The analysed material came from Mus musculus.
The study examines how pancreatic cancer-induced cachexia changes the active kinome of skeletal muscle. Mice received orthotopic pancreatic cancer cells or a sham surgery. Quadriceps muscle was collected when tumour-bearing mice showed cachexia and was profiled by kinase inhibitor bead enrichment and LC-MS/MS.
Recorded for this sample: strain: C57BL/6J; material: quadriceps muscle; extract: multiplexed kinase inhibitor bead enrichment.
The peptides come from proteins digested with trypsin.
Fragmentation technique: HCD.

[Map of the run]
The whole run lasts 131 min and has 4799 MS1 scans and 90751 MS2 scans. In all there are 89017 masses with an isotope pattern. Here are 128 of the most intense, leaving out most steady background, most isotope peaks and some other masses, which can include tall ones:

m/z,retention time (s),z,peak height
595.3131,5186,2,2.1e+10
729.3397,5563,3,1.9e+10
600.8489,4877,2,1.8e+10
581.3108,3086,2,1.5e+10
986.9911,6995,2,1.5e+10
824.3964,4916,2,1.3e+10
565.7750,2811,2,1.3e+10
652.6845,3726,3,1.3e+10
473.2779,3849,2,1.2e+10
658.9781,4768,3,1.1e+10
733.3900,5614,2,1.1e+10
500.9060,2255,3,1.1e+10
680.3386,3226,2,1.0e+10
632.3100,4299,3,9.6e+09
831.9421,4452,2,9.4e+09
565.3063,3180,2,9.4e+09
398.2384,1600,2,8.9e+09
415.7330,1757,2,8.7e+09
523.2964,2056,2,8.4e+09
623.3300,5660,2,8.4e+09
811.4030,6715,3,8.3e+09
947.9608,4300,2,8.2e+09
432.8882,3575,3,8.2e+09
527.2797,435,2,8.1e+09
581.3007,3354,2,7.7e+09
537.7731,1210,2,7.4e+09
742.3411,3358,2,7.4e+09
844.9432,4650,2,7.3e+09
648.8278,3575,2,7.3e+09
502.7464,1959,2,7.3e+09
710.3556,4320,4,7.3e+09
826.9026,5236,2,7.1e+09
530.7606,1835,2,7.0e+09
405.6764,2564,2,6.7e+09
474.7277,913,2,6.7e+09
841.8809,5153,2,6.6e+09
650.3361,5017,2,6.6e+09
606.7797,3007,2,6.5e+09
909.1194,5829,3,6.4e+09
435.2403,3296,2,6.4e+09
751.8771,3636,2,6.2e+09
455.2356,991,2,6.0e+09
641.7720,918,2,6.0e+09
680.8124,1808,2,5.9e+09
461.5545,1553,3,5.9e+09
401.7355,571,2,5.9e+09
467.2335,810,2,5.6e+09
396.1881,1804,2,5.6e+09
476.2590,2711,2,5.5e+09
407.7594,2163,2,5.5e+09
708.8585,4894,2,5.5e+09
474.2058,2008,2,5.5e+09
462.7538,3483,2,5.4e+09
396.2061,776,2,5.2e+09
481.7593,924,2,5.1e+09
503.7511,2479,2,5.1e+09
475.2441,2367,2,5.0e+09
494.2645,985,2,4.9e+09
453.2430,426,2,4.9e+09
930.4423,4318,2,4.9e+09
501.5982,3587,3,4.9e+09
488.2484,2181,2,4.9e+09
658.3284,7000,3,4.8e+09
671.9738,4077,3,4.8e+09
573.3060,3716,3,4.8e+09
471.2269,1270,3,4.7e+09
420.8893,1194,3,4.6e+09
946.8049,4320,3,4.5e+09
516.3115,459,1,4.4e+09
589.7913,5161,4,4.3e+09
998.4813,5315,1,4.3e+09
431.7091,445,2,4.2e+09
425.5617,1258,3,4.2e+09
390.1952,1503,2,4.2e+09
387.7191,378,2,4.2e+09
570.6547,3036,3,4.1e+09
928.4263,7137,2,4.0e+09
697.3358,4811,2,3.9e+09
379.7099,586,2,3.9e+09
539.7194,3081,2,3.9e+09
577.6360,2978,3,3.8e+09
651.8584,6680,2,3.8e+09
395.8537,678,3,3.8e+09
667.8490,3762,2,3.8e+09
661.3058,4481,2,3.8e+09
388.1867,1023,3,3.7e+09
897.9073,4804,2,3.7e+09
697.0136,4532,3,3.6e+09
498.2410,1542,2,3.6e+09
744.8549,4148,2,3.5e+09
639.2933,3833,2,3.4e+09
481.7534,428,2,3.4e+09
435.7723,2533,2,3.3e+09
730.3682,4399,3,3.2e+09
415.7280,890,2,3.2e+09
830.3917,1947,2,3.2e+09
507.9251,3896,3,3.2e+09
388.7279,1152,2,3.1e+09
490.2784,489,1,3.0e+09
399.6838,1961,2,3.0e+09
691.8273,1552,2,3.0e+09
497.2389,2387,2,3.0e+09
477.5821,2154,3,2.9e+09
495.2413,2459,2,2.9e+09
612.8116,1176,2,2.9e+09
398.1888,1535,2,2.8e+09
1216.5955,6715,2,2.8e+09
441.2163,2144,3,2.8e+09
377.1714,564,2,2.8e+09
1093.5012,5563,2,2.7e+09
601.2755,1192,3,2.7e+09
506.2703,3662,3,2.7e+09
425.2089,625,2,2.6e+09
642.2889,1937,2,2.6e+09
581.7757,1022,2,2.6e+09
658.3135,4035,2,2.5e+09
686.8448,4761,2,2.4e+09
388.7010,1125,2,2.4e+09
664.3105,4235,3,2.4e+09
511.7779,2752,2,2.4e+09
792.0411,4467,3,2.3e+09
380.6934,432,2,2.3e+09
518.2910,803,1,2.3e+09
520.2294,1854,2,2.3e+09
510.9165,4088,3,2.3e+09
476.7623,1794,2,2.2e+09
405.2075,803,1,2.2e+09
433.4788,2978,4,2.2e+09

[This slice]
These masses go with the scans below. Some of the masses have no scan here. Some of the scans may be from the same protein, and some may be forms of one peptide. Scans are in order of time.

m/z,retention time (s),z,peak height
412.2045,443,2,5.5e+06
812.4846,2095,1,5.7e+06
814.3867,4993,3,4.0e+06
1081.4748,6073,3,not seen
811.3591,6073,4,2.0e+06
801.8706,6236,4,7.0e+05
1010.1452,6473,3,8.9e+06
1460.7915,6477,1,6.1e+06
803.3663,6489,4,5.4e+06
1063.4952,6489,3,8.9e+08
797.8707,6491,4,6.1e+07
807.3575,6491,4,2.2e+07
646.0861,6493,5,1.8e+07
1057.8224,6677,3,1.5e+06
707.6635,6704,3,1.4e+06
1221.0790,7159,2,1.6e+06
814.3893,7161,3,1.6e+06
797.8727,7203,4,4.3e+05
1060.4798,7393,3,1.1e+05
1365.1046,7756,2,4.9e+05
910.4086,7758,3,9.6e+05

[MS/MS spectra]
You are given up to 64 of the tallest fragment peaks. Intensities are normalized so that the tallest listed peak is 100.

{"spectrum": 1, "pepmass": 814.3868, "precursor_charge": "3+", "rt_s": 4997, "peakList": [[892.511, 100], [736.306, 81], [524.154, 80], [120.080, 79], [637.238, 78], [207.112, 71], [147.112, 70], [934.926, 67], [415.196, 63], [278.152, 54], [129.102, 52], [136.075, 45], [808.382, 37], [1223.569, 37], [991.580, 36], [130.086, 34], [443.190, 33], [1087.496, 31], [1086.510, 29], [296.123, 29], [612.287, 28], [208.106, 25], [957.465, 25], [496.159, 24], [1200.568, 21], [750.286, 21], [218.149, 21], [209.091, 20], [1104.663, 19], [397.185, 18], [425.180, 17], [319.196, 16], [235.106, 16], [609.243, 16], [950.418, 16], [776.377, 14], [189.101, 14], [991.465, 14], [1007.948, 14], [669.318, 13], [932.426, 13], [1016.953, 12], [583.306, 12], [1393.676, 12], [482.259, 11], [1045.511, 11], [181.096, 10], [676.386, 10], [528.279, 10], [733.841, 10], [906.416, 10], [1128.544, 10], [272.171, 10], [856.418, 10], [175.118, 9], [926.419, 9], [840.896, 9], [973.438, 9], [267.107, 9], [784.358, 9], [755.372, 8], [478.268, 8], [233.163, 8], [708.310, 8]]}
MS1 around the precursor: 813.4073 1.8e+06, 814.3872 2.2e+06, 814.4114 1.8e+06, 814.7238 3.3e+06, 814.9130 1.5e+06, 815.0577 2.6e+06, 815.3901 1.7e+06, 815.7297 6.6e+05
What each peak is: {"Imm-F": 120.080, "internal SF-CO": 207.112, "y1+": 147.112, "y17++": 934.926, "y2+": 278.152, "y1-H2O+": 129.102, "Imm-Y": 136.075, "prec-H2O+++": 808.382, "y10+": 1223.569, "y1-NH3+": 130.086, "b4-NH3+": 443.190, "y9+": 1086.510, "b3-NH3+": 296.123, "y10++": 612.287, "b2-H2O+": 208.106, "y8+": 957.465, "b12-H2O+": 1200.568, "b2-NH3+": 209.091, "internal SF": 235.106, "y14++": 776.377, "y18++": 991.465, "b13-H2O++": 669.318, "b19-H2O++": 1016.953, "y12+": 1393.676, "b14-H2O++": 733.841, "y16++": 906.416, "y7+": 856.418, "y17-NH3++": 926.419, "y15++": 840.896, "b18-H2O++": 973.438, "internal HE": 267.107, "b15-H2O++": 784.358, "y6+": 755.372, "y4+": 478.268}
Sequences that fit:
1. QPSFIGMESAGIHETTYNSIMK, probability 0.99

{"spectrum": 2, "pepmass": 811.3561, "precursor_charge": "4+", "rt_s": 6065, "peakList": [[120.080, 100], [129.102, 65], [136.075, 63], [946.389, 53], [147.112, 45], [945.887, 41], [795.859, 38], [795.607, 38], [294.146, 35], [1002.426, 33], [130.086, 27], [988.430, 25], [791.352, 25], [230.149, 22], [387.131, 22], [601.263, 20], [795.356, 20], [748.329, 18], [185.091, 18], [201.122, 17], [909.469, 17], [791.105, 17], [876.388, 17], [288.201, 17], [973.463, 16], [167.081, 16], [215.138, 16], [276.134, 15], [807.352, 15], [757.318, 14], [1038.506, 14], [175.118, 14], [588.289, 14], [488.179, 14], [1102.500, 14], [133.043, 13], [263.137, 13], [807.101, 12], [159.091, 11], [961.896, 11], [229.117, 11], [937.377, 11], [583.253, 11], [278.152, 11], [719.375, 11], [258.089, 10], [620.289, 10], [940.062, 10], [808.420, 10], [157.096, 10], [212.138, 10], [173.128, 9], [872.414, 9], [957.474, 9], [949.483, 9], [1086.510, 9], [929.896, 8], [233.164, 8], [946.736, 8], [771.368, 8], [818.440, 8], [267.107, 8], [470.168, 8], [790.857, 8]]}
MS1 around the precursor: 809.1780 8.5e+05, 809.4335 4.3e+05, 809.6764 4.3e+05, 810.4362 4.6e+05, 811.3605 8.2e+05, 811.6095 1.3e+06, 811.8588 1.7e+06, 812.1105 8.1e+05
What each peak is: {"Imm-F": 120.080, "y1-H2O+": 129.102, "Imm-Y": 136.075, "y1+": 147.112, "prec-CH4SO++++ 13C2": 795.859, "prec-CH4SO++++ 13C": 795.607, "y2+": 294.146, "y1-NH3+": 130.086, "y2-CH4SO+": 230.149, "b3+": 387.131, "b5+": 601.263, "prec-CH4SO++++": 795.356, "b6+": 748.329, "internal PS": 185.091, "internal SI": 201.122, "y8-CH4SO+": 909.469, "b7+": 876.388, "internal PS-H2O": 167.081, "internal TL": 215.138, "y2-H2O+": 276.134, "prec-NH3++++ 13C": 807.352, "y9-CH4SO+": 1038.506, "y10-CH4SO++": 588.289, "b4+": 488.179, "y9+": 1102.500, "a1+": 133.043, "prec-NH3++++": 807.101, "y17++": 961.896, "b5-H2O+": 583.253, "b2+": 258.089, "y10++": 620.289, "y7-CH4SO+": 808.420, "internal PS-CO": 157.096, "internal SI-CO": 173.128, "y7+": 872.414, "y17-CH4SO++": 929.896, "y6+": 771.368, "internal HE": 267.107, "b4-H2O+": 470.168}
Sequences that fit:
1. C[+57.0215]PETLFQPSFIGMESAGIHETTYNSIM[+15.9949]K, carrying a calcium ion in place of two protons (+37.947 Da) at an undetermined site, probability 0.90

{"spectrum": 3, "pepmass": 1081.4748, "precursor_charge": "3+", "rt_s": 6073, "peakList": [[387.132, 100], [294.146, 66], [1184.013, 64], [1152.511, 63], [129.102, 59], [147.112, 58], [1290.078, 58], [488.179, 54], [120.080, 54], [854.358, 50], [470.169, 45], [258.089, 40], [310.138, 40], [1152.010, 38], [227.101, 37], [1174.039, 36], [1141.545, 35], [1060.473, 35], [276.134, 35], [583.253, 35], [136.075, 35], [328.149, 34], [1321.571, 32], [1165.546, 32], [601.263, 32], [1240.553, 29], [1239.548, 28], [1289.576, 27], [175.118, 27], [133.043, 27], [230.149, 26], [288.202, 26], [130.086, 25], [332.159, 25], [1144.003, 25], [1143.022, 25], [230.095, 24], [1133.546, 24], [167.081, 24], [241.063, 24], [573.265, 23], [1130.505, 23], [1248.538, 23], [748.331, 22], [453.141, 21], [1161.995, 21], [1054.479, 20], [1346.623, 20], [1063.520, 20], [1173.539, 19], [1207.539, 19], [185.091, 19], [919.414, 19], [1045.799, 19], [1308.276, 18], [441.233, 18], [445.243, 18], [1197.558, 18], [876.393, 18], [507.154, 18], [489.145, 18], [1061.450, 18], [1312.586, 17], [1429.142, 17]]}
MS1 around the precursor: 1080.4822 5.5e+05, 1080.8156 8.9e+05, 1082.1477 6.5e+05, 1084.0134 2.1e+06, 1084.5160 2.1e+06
What each peak is: {"b3+": 387.132, "y2+": 294.146, "y21++": 1184.013, "y1-H2O+": 129.102, "y1+": 147.112, "y23-CH4SO++ 13C": 1290.078, "b4+": 488.179, "Imm-F": 120.080, "b4-H2O+": 470.169, "b2+": 258.089, "internal PET-H2O": 310.138, "internal PE": 227.101, "b9+": 1060.473, "y2-H2O+": 276.134, "b5-H2O+": 583.253, "Imm-Y": 136.075, "internal PET": 328.149, "y23++": 1321.571, "b5+": 601.263, "y23-CH4SO++": 1289.576, "a1+": 133.043, "y2-CH4SO+": 230.149, "y1-NH3+": 130.086, "internal PSF": 332.159, "a2+": 230.095, "internal PS-H2O": 167.081, "a5+": 573.265, "b6+": 748.331, "b10+": 1207.539, "internal PS": 185.091, "internal PETL": 441.233, "internal PSFI": 445.243, "b7+": 876.393, "y23-H2O++": 1312.586}
Sequences that fit:
1. C[+57.0215]PETLFQPSFIGMESAGIHETTYNSIM[+15.9949]K with a potassium ion in place of a proton (+37.956 Da); the site is not settled, probability 0.40

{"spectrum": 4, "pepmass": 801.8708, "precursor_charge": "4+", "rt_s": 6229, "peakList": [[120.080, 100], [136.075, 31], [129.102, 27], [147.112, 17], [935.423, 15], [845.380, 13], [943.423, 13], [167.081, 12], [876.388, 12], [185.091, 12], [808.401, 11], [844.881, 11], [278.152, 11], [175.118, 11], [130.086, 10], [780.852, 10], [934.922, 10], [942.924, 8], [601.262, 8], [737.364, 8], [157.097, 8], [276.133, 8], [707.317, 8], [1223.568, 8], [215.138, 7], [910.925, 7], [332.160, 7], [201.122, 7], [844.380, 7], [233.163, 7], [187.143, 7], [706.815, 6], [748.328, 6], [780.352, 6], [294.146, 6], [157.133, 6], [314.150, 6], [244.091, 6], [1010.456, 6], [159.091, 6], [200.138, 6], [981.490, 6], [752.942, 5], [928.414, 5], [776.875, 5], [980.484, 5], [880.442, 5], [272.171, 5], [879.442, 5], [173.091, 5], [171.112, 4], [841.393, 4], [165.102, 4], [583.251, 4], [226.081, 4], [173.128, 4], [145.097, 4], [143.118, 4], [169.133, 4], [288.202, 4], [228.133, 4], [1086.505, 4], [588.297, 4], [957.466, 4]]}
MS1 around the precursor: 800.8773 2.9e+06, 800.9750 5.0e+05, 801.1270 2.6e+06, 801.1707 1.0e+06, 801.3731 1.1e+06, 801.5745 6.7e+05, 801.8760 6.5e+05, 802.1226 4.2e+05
Against scan 2, this peptide measures about 37.94 Da lighter. Shared peaks include that scan's b5+, b6+, b7+ and y1+. Shifted by that mass, divided by the ion's charge: that scan's y17++ to 942.924.
What each peak is: {"Imm-F": 120.080, "Imm-Y": 136.075, "y1-H2O+": 129.102, "y1+": 147.112, "y17++ 13C": 943.423, "b7+": 876.388, "y2+": 278.152, "y1-NH3+": 130.086, "y17++": 942.924, "b5+": 601.262, "y6-H2O+": 737.364, "y10+": 1223.568, "y17-CH4SO++": 910.925, "internal PSF": 332.160, "b6+": 748.328, "internal PSF-H2O": 314.150, "b5-H2O+": 583.251, "y9+": 1086.505, "internal PETLF": 588.297, "y8+": 957.466}
Sequences that fit:
1. C[+57.0215]PETLFQPSFIGM[+15.9949]ESAGIHETTYNSIMK, probability 0.90

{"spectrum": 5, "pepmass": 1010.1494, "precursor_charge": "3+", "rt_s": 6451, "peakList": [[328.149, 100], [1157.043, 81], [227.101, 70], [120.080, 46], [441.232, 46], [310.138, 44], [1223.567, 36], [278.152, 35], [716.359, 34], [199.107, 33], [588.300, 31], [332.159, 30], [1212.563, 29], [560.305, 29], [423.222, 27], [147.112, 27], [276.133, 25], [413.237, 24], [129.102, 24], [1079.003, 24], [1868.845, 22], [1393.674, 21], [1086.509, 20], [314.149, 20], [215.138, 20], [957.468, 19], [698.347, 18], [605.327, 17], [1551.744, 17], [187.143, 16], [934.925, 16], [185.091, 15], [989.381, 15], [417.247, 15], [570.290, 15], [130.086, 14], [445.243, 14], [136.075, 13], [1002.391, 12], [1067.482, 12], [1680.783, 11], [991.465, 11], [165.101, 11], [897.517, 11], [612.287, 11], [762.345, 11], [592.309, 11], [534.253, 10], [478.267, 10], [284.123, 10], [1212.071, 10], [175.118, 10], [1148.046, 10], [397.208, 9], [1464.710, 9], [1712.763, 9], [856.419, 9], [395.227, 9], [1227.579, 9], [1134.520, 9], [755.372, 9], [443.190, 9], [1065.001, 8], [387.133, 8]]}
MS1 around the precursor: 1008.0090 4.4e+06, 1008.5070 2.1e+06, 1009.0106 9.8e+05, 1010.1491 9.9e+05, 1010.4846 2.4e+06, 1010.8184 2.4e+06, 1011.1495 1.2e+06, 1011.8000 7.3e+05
Against scan 1, this peptide measures about 587.29 Da heavier. Recurring here: scan 1's y7+, y8+, y9+, y10+, y10++, y12+, y17++ and y18++.
What each peak is: {"b3+": 328.149, "y21++": 1157.043, "b2+": 227.101, "Imm-F": 120.080, "b4+": 441.232, "b3-H2O+": 310.138, "y10+": 1223.567, "y2+": 278.152, "b6+": 716.359, "a2+": 199.107, "b5+": 588.300, "internal PSF": 332.159, "y22-NH3++": 1212.563, "a5+": 560.305, "b4-H2O+": 423.222, "y1+": 147.112, "internal FQ": 276.133, "a4+": 413.237, "y1-H2O+": 129.102, "y17+": 1868.845, "y12+": 1393.674, "y9+": 1086.509, "internal PSF-H2O": 314.149, "internal TL": 215.138, "y8+": 957.468, "b6-H2O+": 698.347, "y14+": 1551.744, "internal TL-CO": 187.143, "y17++": 934.925, "internal PS": 185.091, "b5-H2O+": 570.290, "y1-NH3+": 130.086, "internal PSFI": 445.243, "Imm-Y": 136.075, "y15+": 1680.783, "y18++": 991.465, "y10++": 612.287, "y5+": 592.309, "y4+": 478.267, "y22-H2O++": 1212.071, "y21-H2O++": 1148.046, "y13+": 1464.710, "y7+": 856.419, "y6+": 755.372, "y19++": 1065.001}
Sequences that fit:
1. PETLFQPSFIGMESAGIHETTYNSIMK, probability 0.99

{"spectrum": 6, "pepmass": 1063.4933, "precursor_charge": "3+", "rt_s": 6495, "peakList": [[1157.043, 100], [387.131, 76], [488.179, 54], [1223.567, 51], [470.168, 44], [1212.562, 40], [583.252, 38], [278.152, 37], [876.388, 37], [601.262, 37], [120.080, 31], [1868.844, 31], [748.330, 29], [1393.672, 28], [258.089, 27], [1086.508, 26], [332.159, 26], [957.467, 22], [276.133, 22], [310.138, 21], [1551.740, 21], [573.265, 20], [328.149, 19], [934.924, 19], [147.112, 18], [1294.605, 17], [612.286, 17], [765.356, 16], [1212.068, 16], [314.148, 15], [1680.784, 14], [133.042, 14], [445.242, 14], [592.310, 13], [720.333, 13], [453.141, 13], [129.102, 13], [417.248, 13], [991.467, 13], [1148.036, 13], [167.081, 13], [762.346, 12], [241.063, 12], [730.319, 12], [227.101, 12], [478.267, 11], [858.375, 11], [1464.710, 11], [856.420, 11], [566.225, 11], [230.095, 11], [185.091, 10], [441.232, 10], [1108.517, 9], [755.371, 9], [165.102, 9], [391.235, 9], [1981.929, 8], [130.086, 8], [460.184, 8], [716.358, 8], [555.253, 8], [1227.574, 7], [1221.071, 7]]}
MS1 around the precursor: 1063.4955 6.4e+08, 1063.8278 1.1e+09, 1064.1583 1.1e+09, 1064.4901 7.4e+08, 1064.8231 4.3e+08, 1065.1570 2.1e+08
Relative to scan 4, the neutral mass is about 16.00 Da lighter. Shared peaks include scan 4's b5+, b6+, b7+, y1+, y2+, y8+, y9+ and y10+. Moved by the same mass, divided by the ion's charge: scan 4's y17++ to 934.924.
What each peak is: {"y21++": 1157.043, "b3+": 387.131, "b4+": 488.179, "y10+": 1223.567, "b4-H2O+": 470.168, "y22-NH3++": 1212.562, "b5-H2O+": 583.252, "y2+": 278.152, "b7+": 876.388, "b5+": 601.262, "Imm-F": 120.080, "y17+": 1868.844, "b6+": 748.330, "y12+": 1393.672, "b2+": 258.089, "y9+": 1086.508, "internal PSF": 332.159, "y8+": 957.467, "internal FQ": 276.133, "internal PET-H2O": 310.138, "y14+": 1551.740, "a5+": 573.265, "internal PET": 328.149, "y17++": 934.924, "y1+": 147.112, "y23++": 1294.605, "y10++": 612.286, "y22-H2O++": 1212.068, "internal PSF-H2O": 314.148, "y15+": 1680.784, "a1+": 133.042, "internal PSFI": 445.242, "y5+": 592.310, "a6+": 720.333, "y1-H2O+": 129.102, "y18++": 991.467, "y21-H2O++": 1148.036, "internal PS-H2O": 167.081, "b6-H2O+": 730.319, "internal PE": 227.101, "y4+": 478.267, "b7-H2O+": 858.375, "y13+": 1464.710, "y7+": 856.420, "a2+": 230.095, "internal PS": 185.091, "internal PETL": 441.232, "y20++": 1108.517, "y6+": 755.371, "y3+": 391.235, "y18+": 1981.929, "y1-NH3+": 130.086, "a4+": 460.184, "internal PETLFQ": 716.358, "y22++": 1221.071}
Sequences that fit:
1. C[+57.0215]PETLFQPSFIGMESAGIHETTYNSIMK, probability 0.99

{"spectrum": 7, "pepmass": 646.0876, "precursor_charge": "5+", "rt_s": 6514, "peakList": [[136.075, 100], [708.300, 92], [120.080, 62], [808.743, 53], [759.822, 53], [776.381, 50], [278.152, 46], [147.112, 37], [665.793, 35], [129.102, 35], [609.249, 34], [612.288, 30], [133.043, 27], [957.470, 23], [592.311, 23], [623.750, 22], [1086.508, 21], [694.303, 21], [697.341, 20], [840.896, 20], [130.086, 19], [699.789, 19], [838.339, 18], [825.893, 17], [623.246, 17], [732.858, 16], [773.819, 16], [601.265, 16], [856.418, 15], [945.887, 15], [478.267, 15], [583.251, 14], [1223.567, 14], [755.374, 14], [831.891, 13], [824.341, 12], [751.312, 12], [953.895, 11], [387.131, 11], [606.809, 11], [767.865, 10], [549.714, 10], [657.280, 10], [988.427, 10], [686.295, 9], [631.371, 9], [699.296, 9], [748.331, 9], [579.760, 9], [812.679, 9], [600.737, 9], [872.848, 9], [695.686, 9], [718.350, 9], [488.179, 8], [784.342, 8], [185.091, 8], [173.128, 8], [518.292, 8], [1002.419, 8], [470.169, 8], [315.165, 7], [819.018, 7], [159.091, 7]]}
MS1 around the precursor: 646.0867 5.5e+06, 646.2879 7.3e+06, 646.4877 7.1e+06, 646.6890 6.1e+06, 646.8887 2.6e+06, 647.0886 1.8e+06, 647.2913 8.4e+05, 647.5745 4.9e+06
Relative to scan 2, the neutral mass is about 15.99 Da lighter. Recurring here: that scan's b3+, b4+, b5+, b6+ and y1+. Moved by the same mass, divided by the ion's charge: that scan's y2+ to 278.152, y6+ to 755.374, y7+ to 856.418, y9+ to 1086.508, y10++ to 612.288.
What each peak is: {"Imm-Y": 136.075, "Imm-F": 120.080, "y14++": 776.381, "y2+": 278.152, "y1+": 147.112, "y1-H2O+": 129.102, "y10++": 612.288, "a1+": 133.043, "y8+": 957.470, "y5+": 592.311, "y9+": 1086.508, "y12++": 697.341, "y1-NH3+": 130.086, "y13++": 732.858, "b5+": 601.265, "y7+": 856.418, "y4+": 478.267, "b5-H2O+": 583.251, "y10+": 1223.567, "y6+": 755.374, "y17++": 953.895, "b3+": 387.131, "y14-NH3++": 767.865, "b6+": 748.331, "b4+": 488.179, "y21+++": 784.342, "internal PS": 185.091, "b4-H2O+": 470.169, "internal NSI": 315.165}
Sequences that fit:
1. C[+57.0215]PETLFQPSFIGMESAGIHETTYNSIMK plus a calcium ion in place of two protons (+37.947 Da), site not determined, probability 0.90

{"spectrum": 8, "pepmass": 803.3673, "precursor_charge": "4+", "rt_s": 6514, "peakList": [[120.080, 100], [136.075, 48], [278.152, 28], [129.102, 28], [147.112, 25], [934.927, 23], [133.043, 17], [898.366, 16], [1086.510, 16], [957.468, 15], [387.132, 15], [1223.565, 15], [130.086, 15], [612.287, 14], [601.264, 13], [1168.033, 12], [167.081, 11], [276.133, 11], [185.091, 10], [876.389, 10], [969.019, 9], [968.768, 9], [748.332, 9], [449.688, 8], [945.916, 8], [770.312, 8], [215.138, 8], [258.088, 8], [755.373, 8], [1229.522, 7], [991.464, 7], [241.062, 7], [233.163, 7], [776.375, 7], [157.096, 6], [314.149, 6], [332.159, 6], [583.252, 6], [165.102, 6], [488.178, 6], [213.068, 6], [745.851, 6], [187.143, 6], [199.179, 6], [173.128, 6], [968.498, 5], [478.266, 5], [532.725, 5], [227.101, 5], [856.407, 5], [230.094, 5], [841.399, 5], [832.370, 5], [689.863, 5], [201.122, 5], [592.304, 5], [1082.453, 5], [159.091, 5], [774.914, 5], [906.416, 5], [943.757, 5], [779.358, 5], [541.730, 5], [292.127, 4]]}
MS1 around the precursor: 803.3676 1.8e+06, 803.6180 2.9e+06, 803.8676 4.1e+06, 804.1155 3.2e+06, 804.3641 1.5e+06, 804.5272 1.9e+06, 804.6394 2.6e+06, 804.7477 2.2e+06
What each peak is: none
Sequences that fit: no reliable match

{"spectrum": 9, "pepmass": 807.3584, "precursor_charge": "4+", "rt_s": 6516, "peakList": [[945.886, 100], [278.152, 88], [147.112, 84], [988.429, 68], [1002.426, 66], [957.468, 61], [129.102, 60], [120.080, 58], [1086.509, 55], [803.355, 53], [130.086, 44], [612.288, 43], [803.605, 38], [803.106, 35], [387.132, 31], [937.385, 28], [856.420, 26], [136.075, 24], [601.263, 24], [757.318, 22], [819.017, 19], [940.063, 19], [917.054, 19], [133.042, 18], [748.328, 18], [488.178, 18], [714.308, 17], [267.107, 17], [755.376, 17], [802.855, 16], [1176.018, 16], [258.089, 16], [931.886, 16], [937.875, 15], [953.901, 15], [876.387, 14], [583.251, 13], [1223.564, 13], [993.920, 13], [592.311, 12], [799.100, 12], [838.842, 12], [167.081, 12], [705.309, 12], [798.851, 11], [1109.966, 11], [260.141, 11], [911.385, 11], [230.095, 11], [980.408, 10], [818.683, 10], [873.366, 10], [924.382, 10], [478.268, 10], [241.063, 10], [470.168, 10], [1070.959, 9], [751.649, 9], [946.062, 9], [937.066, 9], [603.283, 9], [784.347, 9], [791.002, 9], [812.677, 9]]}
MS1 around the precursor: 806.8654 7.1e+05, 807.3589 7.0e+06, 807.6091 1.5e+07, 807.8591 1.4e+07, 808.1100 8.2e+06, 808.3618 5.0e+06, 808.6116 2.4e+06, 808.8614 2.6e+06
The same neutral mass as scan 7, at another charge and at about the same time. Shared peaks include that scan's y6+, y7+, y8+, y9+, y10+, y10++, y17++ and y21+++.
What each peak is: {"y2+": 278.152, "y1+": 147.112, "y8+": 957.468, "y1-H2O+": 129.102, "Imm-F": 120.080, "y9+": 1086.509, "prec-NH3++++ 13C": 803.355, "y1-NH3+": 130.086, "y10++": 612.288, "prec-NH3++++ 13C2": 803.605, "prec-NH3++++": 803.106, "b3+": 387.132, "y7+": 856.420, "Imm-Y": 136.075, "b5+": 601.263, "a1+": 133.042, "b6+": 748.328, "b4+": 488.178, "internal HE": 267.107, "y6+": 755.376, "prec-H2O++++": 802.855, "y21++": 1176.018, "b2+": 258.089, "y17++": 953.901, "b7+": 876.387, "b5-H2O+": 583.251, "y10+": 1223.564, "y5+": 592.311, "y2-H2O+": 260.141, "a2+": 230.095, "y4+": 478.268, "b4-H2O+": 470.168, "b19++": 1070.959, "y10-H2O++": 603.283, "y21+++": 784.347}
Sequences that fit:
1. C[+57.0215]PETLFQPSFIGMESAGIHETTYNSIMK, carrying a calcium ion in place of two protons (+37.947 Da) at an undetermined site, probability 0.90

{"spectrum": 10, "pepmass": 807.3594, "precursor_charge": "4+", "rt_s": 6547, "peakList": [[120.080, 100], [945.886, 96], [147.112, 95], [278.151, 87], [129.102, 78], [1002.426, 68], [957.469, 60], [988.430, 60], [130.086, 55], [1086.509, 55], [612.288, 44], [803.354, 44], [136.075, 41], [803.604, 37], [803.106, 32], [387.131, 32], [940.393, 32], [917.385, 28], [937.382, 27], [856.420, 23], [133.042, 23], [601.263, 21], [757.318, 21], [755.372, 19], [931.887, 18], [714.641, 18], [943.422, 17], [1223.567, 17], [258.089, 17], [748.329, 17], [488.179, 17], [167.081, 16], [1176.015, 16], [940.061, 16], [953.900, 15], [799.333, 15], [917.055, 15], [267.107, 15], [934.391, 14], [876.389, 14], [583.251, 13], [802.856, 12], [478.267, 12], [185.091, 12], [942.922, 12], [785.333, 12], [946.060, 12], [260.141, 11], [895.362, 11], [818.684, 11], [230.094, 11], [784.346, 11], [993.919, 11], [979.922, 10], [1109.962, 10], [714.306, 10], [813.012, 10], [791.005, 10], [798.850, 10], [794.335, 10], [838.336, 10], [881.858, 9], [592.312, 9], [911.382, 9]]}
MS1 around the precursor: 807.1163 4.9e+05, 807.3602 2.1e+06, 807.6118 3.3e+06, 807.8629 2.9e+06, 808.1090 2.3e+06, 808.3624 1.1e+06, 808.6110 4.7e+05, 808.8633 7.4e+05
Relative to scan 6, the neutral mass is about 37.95 Da heavier. Shared peaks include scan 6's y4+, y5+, y6+, y7+, y8+, y9+, y10+ and y10++. Shifted by that mass, divided by the ion's charge: that scan's y17++ to 953.900, y21++ to 1176.015.
What each peak is: {"Imm-F": 120.080, "y1+": 147.112, "y2+": 278.151, "y1-H2O+": 129.102, "y8+": 957.469, "y1-NH3+": 130.086, "y9+": 1086.509, "y10++": 612.288, "prec-NH3++++ 13C": 803.354, "Imm-Y": 136.075, "prec-NH3++++ 13C2": 803.604, "prec-NH3++++": 803.106, "b3+": 387.131, "y7+": 856.420, "a1+": 133.042, "b5+": 601.263, "y6+": 755.372, "y10+": 1223.567, "b2+": 258.089, "b6+": 748.329, "b4+": 488.179, "internal PS-H2O": 167.081, "y21++": 1176.015, "y17++": 953.900, "internal HE": 267.107, "b7+": 876.389, "b5-H2O+": 583.251, "prec-H2O++++": 802.856, "y4+": 478.267, "internal PS": 185.091, "y2-H2O+": 260.141, "a2+": 230.094, "y21+++": 784.346, "y5+": 592.312}
Sequences that fit:
1. C[+57.0215]PETLFQPSFIGMESAGIHETTYNSIMK with a potassium ion in place of a proton (+37.956 Da) (unlocalised), probability 0.90

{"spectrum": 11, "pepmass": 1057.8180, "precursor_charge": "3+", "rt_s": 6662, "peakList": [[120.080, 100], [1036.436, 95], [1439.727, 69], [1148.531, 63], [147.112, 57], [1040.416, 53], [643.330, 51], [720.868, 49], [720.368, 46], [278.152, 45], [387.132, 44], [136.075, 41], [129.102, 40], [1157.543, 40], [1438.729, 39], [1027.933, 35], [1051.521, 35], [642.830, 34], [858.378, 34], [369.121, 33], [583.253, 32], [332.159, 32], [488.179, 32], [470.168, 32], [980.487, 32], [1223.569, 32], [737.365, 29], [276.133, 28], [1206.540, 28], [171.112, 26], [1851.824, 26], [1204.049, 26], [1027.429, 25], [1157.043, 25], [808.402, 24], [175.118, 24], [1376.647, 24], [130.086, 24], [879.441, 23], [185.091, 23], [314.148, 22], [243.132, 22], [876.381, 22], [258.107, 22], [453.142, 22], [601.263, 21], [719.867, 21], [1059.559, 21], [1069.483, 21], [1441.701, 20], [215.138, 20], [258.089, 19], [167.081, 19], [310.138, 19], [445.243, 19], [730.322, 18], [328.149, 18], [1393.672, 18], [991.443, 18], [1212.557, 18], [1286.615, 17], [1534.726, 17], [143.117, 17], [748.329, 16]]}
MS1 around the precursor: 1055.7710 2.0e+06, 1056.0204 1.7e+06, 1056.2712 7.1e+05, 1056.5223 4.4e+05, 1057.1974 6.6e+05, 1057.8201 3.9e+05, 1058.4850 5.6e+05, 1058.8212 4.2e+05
What each peak is: {"Imm-F": 120.080, "y21++": 1148.531, "y1+": 147.112, "y2+": 278.152, "b3+": 387.132, "Imm-Y": 136.075, "y1-H2O+": 129.102, "b7-H2O+": 858.378, "b3-H2O+": 369.121, "b5-H2O+": 583.253, "internal PSF": 332.159, "b4+": 488.179, "b4-H2O+": 470.168, "y10+": 1206.540, "y17+": 1851.824, "y22-NH3++": 1204.049, "y12+": 1376.647, "y1-NH3+": 130.086, "internal PSF-H2O": 314.148, "b7+": 876.381, "b5+": 601.263, "y9+": 1069.483, "b2+": 258.089, "internal PET-H2O": 310.138, "internal PSFI": 445.243, "b6-H2O+": 730.322, "internal PET": 328.149, "y22++": 1212.557, "y14+": 1534.726, "b6+": 748.329}
Sequences that fit:
1. C[+57.0215]PETLFQPSFIGMESAGIHETTYN[-17.0265]SIMK, probability 0.35

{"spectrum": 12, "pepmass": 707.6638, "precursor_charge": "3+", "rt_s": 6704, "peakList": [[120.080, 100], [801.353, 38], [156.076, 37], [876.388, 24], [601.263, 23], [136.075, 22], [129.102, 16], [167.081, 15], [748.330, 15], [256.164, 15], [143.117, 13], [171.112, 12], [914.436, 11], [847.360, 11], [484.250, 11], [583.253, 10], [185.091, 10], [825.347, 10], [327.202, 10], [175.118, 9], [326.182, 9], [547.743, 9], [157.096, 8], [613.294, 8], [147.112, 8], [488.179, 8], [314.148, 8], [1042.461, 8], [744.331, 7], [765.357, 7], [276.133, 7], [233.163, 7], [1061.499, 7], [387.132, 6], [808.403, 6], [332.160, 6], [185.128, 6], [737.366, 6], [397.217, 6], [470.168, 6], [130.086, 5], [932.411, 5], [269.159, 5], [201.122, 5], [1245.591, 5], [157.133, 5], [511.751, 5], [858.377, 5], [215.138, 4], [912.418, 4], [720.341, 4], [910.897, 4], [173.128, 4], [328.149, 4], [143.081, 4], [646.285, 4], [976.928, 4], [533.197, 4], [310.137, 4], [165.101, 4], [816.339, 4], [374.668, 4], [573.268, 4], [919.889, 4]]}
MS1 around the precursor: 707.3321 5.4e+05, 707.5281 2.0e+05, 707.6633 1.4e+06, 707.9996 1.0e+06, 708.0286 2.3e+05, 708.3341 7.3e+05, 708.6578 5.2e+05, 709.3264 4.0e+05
Relative to scan 6, the neutral mass is about 1067.49 Da lighter. Recurring here: that scan's b3+, b4+, b5+, b6+ and b7+. Moved by the same mass: that scan's y10+ to 156.076 (y1+ here), y12+ to 326.182 (y3+ here), y13+ to 397.217 (y4+ here), y14+ to 484.250 (y5+ here), y15+ to 613.294 (y6+ here).
What each peak is: {"Imm-F": 120.080, "y8+": 801.353, "y1+": 156.076, "b7+": 876.388, "b5+": 601.263, "internal PS-H2O": 167.081, "b6+": 748.330, "internal IG-CO": 143.117, "internal IG": 171.112, "y9+": 914.436, "y5+": 484.250, "b5-H2O+": 583.253, "internal PS": 185.091, "y3+": 326.182, "internal PS-CO": 157.096, "y6+": 613.294, "b4+": 488.179, "internal PSF-H2O": 314.148, "b9-H2O+": 1042.461, "y7+": 744.331, "internal FQ": 276.133, "y10+": 1061.499, "b3+": 387.132, "y15-H2O++": 808.403, "internal PSF": 332.160, "y4+": 397.217, "b4-H2O+": 470.168, "y2+": 269.159, "y12+": 1245.591, "b7-H2O+": 858.377, "internal TL": 215.138, "internal PET": 328.149, "internal PET-H2O": 310.137, "a5+": 573.268}
Sequences that fit:
1. C[+57.0215]PETLFQPSFIGMESAGIH, probability 0.99

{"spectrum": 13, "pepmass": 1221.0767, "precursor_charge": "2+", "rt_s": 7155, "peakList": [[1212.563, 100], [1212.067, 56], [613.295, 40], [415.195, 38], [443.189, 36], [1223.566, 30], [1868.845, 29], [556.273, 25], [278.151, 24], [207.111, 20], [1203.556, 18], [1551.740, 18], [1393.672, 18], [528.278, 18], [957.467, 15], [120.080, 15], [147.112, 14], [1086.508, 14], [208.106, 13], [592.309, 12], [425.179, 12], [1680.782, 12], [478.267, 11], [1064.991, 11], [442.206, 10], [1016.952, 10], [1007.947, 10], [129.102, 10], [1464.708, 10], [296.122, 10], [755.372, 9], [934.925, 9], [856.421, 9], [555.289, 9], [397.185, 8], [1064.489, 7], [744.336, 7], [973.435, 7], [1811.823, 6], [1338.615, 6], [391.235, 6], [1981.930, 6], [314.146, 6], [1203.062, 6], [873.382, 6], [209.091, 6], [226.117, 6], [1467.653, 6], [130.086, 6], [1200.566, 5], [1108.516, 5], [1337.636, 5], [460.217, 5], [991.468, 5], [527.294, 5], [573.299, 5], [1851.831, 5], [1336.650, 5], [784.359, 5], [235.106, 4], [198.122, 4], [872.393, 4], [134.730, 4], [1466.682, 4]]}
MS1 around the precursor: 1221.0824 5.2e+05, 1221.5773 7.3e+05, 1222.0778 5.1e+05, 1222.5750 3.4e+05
The same neutral mass as scan 1, in a different charge state, but 36 min later. The peaks in common include that scan's y6+, y7+, y8+, y9+, y10+, y12+, y17++ and y18++.
What each peak is: {"prec-NH3++": 1212.563, "prec-H2O++": 1212.067, "b6-NH3+": 613.295, "b4-NH3+": 443.189, "y10+": 1223.566, "y17+": 1868.845, "b5-NH3+": 556.273, "y2+": 278.151, "internal SF-CO": 207.111, "y14+": 1551.740, "y12+": 1393.672, "y8+": 957.467, "Imm-F": 120.080, "y1+": 147.112, "y9+": 1086.508, "b2-H2O+": 208.106, "y5+": 592.309, "y15+": 1680.782, "y4+": 478.267, "y19++": 1064.991, "b4-H2O+": 442.206, "b19-H2O++": 1016.952, "y1-H2O+": 129.102, "y13+": 1464.708, "b3-NH3+": 296.122, "y6+": 755.372, "y17++": 934.925, "y7+": 856.421, "b5-H2O+": 555.289, "b7-NH3+": 744.336, "b18-H2O++": 973.435, "y16+": 1811.823, "b13-NH3+": 1338.615, "y3+": 391.235, "y18+": 1981.930, "b8-NH3+": 873.382, "b2-NH3+": 209.091, "b2+": 226.117, "b14-NH3+": 1467.653, "y1-NH3+": 130.086, "b12-H2O+": 1200.566, "y20++": 1108.516, "b13-H2O+": 1337.636, "b4+": 460.217, "y18++": 991.468, "b5+": 573.299, "y17-NH3+": 1851.831, "y11+": 1336.650, "b15-H2O++": 784.359, "internal SF": 235.106, "a2+": 198.122, "b8-H2O+": 872.393}
Sequences that fit:
1. QPSFIGMESAGIHETTYNSIMK, probability 0.99

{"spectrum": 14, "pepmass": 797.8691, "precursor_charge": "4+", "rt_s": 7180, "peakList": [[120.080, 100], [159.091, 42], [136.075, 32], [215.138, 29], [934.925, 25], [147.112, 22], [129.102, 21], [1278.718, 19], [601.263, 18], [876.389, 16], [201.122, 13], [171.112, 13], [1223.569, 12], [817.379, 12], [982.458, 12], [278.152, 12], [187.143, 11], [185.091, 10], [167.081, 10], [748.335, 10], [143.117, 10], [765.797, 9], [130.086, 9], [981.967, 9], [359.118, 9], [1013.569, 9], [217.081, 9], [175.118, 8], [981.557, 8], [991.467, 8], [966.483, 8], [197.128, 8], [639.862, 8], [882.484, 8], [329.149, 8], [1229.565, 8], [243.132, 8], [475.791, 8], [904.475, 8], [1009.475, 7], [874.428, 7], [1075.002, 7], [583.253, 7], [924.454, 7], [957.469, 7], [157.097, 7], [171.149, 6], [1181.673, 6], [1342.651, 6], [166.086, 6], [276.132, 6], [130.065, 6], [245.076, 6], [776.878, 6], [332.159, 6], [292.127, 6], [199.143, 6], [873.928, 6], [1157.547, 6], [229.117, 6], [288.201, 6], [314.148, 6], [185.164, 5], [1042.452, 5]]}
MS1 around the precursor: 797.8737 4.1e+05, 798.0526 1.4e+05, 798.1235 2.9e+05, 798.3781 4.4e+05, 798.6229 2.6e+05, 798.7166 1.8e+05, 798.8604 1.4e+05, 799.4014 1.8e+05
The same neutral mass as scan 6, at another charge, but 11 min later. The peaks in common include that scan's b6+, b7+, y1+, y2+, y8+, y10+, y17++ and y18++.
What each peak is: {"Imm-F": 120.080, "Imm-Y": 136.075, "internal TL": 215.138, "y17++": 934.925, "y1+": 147.112, "y1-H2O+": 129.102, "b5+": 601.263, "b7+": 876.389, "internal SI": 201.122, "internal IG": 171.112, "y10+": 1223.569, "y18-H2O++": 982.458, "y2+": 278.152, "internal TL-CO": 187.143, "internal PS": 185.091, "internal PS-H2O": 167.081, "b6+": 748.335, "internal IG-CO": 143.117, "y1-NH3+": 130.086, "internal ES": 217.081, "y18++": 991.467, "internal TL-H2O": 197.128, "b5-H2O+": 583.253, "y8+": 957.469, "internal PS-CO": 157.097, "internal FQ": 276.132, "internal PSF": 332.159, "internal PSF-H2O": 314.148}
Sequences that fit:
1. C[+57.0215]PETLFQPSFIGMESAGIHETTYNSIMK, probability 0.90

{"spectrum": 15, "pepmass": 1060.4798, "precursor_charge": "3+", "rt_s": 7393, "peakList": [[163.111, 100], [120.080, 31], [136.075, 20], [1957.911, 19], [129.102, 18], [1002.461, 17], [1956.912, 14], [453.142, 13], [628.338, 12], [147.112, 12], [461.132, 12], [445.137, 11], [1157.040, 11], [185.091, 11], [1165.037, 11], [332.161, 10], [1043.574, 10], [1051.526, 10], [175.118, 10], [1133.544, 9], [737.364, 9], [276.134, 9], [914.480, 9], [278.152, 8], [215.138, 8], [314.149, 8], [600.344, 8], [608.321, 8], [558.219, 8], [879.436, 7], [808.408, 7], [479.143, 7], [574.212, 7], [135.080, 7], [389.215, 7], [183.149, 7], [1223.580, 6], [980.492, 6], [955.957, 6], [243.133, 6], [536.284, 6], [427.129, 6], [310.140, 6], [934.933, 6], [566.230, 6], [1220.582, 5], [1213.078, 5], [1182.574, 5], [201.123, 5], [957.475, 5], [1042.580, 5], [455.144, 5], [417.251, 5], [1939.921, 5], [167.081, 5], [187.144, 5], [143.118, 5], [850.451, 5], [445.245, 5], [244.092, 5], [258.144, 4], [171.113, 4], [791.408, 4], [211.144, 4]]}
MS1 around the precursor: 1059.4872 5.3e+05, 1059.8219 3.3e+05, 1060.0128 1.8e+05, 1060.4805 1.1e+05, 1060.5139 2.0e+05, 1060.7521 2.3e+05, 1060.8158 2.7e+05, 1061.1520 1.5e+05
What each peak is: {"Imm-F": 120.080, "Imm-Y": 136.075, "y1-H2O+": 129.102, "y1+": 147.112, "b4-H2O+": 461.132, "y21++": 1157.040, "internal PSF": 332.161, "y6-H2O+": 737.364, "y2+": 278.152, "internal PSF-H2O": 314.149, "b4+": 479.143, "b5-H2O+": 574.212, "internal LFQ": 389.215, "y10+": 1223.580, "y17++": 934.933, "y8+": 957.475, "internal PSFI": 445.245}
Sequences that fit:
1. C[+47.9847]PETLFQPSFIGMESAGIHETTYNSIMK, probability 0.35

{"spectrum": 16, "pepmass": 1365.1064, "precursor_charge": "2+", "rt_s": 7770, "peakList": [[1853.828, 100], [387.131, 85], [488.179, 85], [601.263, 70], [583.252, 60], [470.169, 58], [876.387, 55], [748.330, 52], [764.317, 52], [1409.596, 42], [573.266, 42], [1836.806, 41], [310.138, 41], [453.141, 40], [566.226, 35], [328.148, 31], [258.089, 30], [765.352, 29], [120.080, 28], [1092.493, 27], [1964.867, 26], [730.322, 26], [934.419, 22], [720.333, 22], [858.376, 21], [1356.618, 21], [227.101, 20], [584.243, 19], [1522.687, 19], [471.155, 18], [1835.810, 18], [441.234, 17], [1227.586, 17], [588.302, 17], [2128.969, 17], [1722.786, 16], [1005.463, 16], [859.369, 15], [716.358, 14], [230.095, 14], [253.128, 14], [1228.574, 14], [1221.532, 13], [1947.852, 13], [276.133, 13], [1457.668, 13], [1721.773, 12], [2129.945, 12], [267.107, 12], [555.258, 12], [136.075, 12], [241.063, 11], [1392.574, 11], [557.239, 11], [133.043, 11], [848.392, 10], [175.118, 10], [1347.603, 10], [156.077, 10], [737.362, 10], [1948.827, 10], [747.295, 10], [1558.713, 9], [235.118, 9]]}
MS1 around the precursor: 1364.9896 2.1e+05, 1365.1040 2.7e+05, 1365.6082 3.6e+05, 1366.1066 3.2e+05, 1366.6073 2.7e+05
Against scan 14, this peptide measures about 459.25 Da lighter. Shared peaks include that scan's b5+, b6+ and b7+. Shifted by that mass: scan 14's y10+ to 764.317 (y6+ here).
What each peak is: {"y17+": 1853.828, "b3+": 387.131, "b4+": 488.179, "b5+": 601.263, "b5-H2O+": 583.252, "b4-H2O+": 470.169, "b7+": 876.387, "b6+": 748.330, "y6+": 764.317, "y13+": 1409.596, "a5+": 573.266, "y17-NH3+": 1836.806, "internal PET-H2O": 310.138, "internal PET": 328.148, "b2+": 258.089, "Imm-F": 120.080, "y10+": 1092.493, "y18-NH3+": 1964.867, "b6-H2O+": 730.322, "y8+": 934.419, "a6+": 720.333, "b7-H2O+": 858.376, "internal PE": 227.101, "y14+": 1522.687, "internal PETL": 441.234, "internal PETLF": 588.302, "y19+": 2128.969, "y9+": 1005.463, "b7-NH3+": 859.369, "internal PETLFQ": 716.358, "a2+": 230.095, "y11+": 1221.532, "internal FQ": 276.133, "internal HE": 267.107, "Imm-Y": 136.075, "y13-NH3+": 1392.574, "a1+": 133.043, "a7+": 848.392, "y6-NH3+": 747.295}
Sequences that fit:
1. C[+57.0215]PETLFQPSFIGMESAGIHETTYN, probability 0.99

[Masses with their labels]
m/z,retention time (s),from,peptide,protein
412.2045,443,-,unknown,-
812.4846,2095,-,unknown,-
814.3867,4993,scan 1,QPSFIGMESAGIHETTYNSIMK,Acta1 (or a close relative)
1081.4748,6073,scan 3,"C[+57.0215]PETLFQPSFIGMESAGIHETTYNSIM[+15.9949]K, carrying a potassium ion in place of a proton (+37.956 Da) at an undetermined site (only a guess)","Acta1 (or a close relative), if the peptide is right"
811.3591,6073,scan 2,"C[+57.0215]PETLFQPSFIGMESAGIHETTYNSIM[+15.9949]K, carrying a calcium ion in place of two protons (+37.947 Da) at an undetermined site",Acta1 (or a close relative)
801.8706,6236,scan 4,C[+57.0215]PETLFQPSFIGM[+15.9949]ESAGIHETTYNSIMK,Acta1 (or a close relative)
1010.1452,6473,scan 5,PETLFQPSFIGMESAGIHETTYNSIMK,Acta1 (or a close relative)
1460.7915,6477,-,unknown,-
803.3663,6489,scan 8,unknown,-
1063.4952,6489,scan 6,C[+57.0215]PETLFQPSFIGMESAGIHETTYNSIMK,Acta1 (or a close relative)
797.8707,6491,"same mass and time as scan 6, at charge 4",C[+57.0215]PETLFQPSFIGMESAGIHETTYNSIMK,Acta1 (or a close relative)
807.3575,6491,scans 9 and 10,"C[+57.0215]PETLFQPSFIGMESAGIHETTYNSIMK, carrying a calcium ion in place of two protons (+37.947 Da) at an undetermined site",Acta1 (or a close relative)
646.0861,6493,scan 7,"C[+57.0215]PETLFQPSFIGMESAGIHETTYNSIMK plus a calcium ion in place of two protons (+37.947 Da), site not determined",Acta1 (or a close relative)
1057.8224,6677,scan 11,C[+57.0215]PETLFQPSFIGMESAGIHETTYN[-17.0265]SIMK (only a guess),"Acta1 (or a close relative), if the peptide is right"
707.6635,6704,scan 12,C[+57.0215]PETLFQPSFIGMESAGIH,Acta1 (or a close relative)
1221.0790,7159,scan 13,QPSFIGMESAGIHETTYNSIMK,Acta1 (or a close relative)
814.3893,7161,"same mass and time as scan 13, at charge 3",QPSFIGMESAGIHETTYNSIMK,Acta1 (or a close relative)
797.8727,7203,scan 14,C[+57.0215]PETLFQPSFIGMESAGIHETTYNSIMK,Acta1 (or a close relative)
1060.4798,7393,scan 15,C[+47.9847]PETLFQPSFIGMESAGIHETTYNSIMK (only a guess),"Acta1 (or a close relative), if the peptide is right"
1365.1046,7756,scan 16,C[+57.0215]PETLFQPSFIGMESAGIHETTYN,Acta1 (or a close relative)
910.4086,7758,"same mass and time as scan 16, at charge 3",C[+57.0215]PETLFQPSFIGMESAGIHETTYN,Acta1 (or a close relative)

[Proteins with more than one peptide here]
- Scans 1, 2, 4, 5, 6, 7, 9, 10, 12, 13, 14 and 16: 5 peptides of Actin, alpha skeletal muscle (Acta1, P68134). These scans cover residues 259-286 of its 377 residues. Each could also come from a close relative. Scans 3, 11 and 15 may belong here too.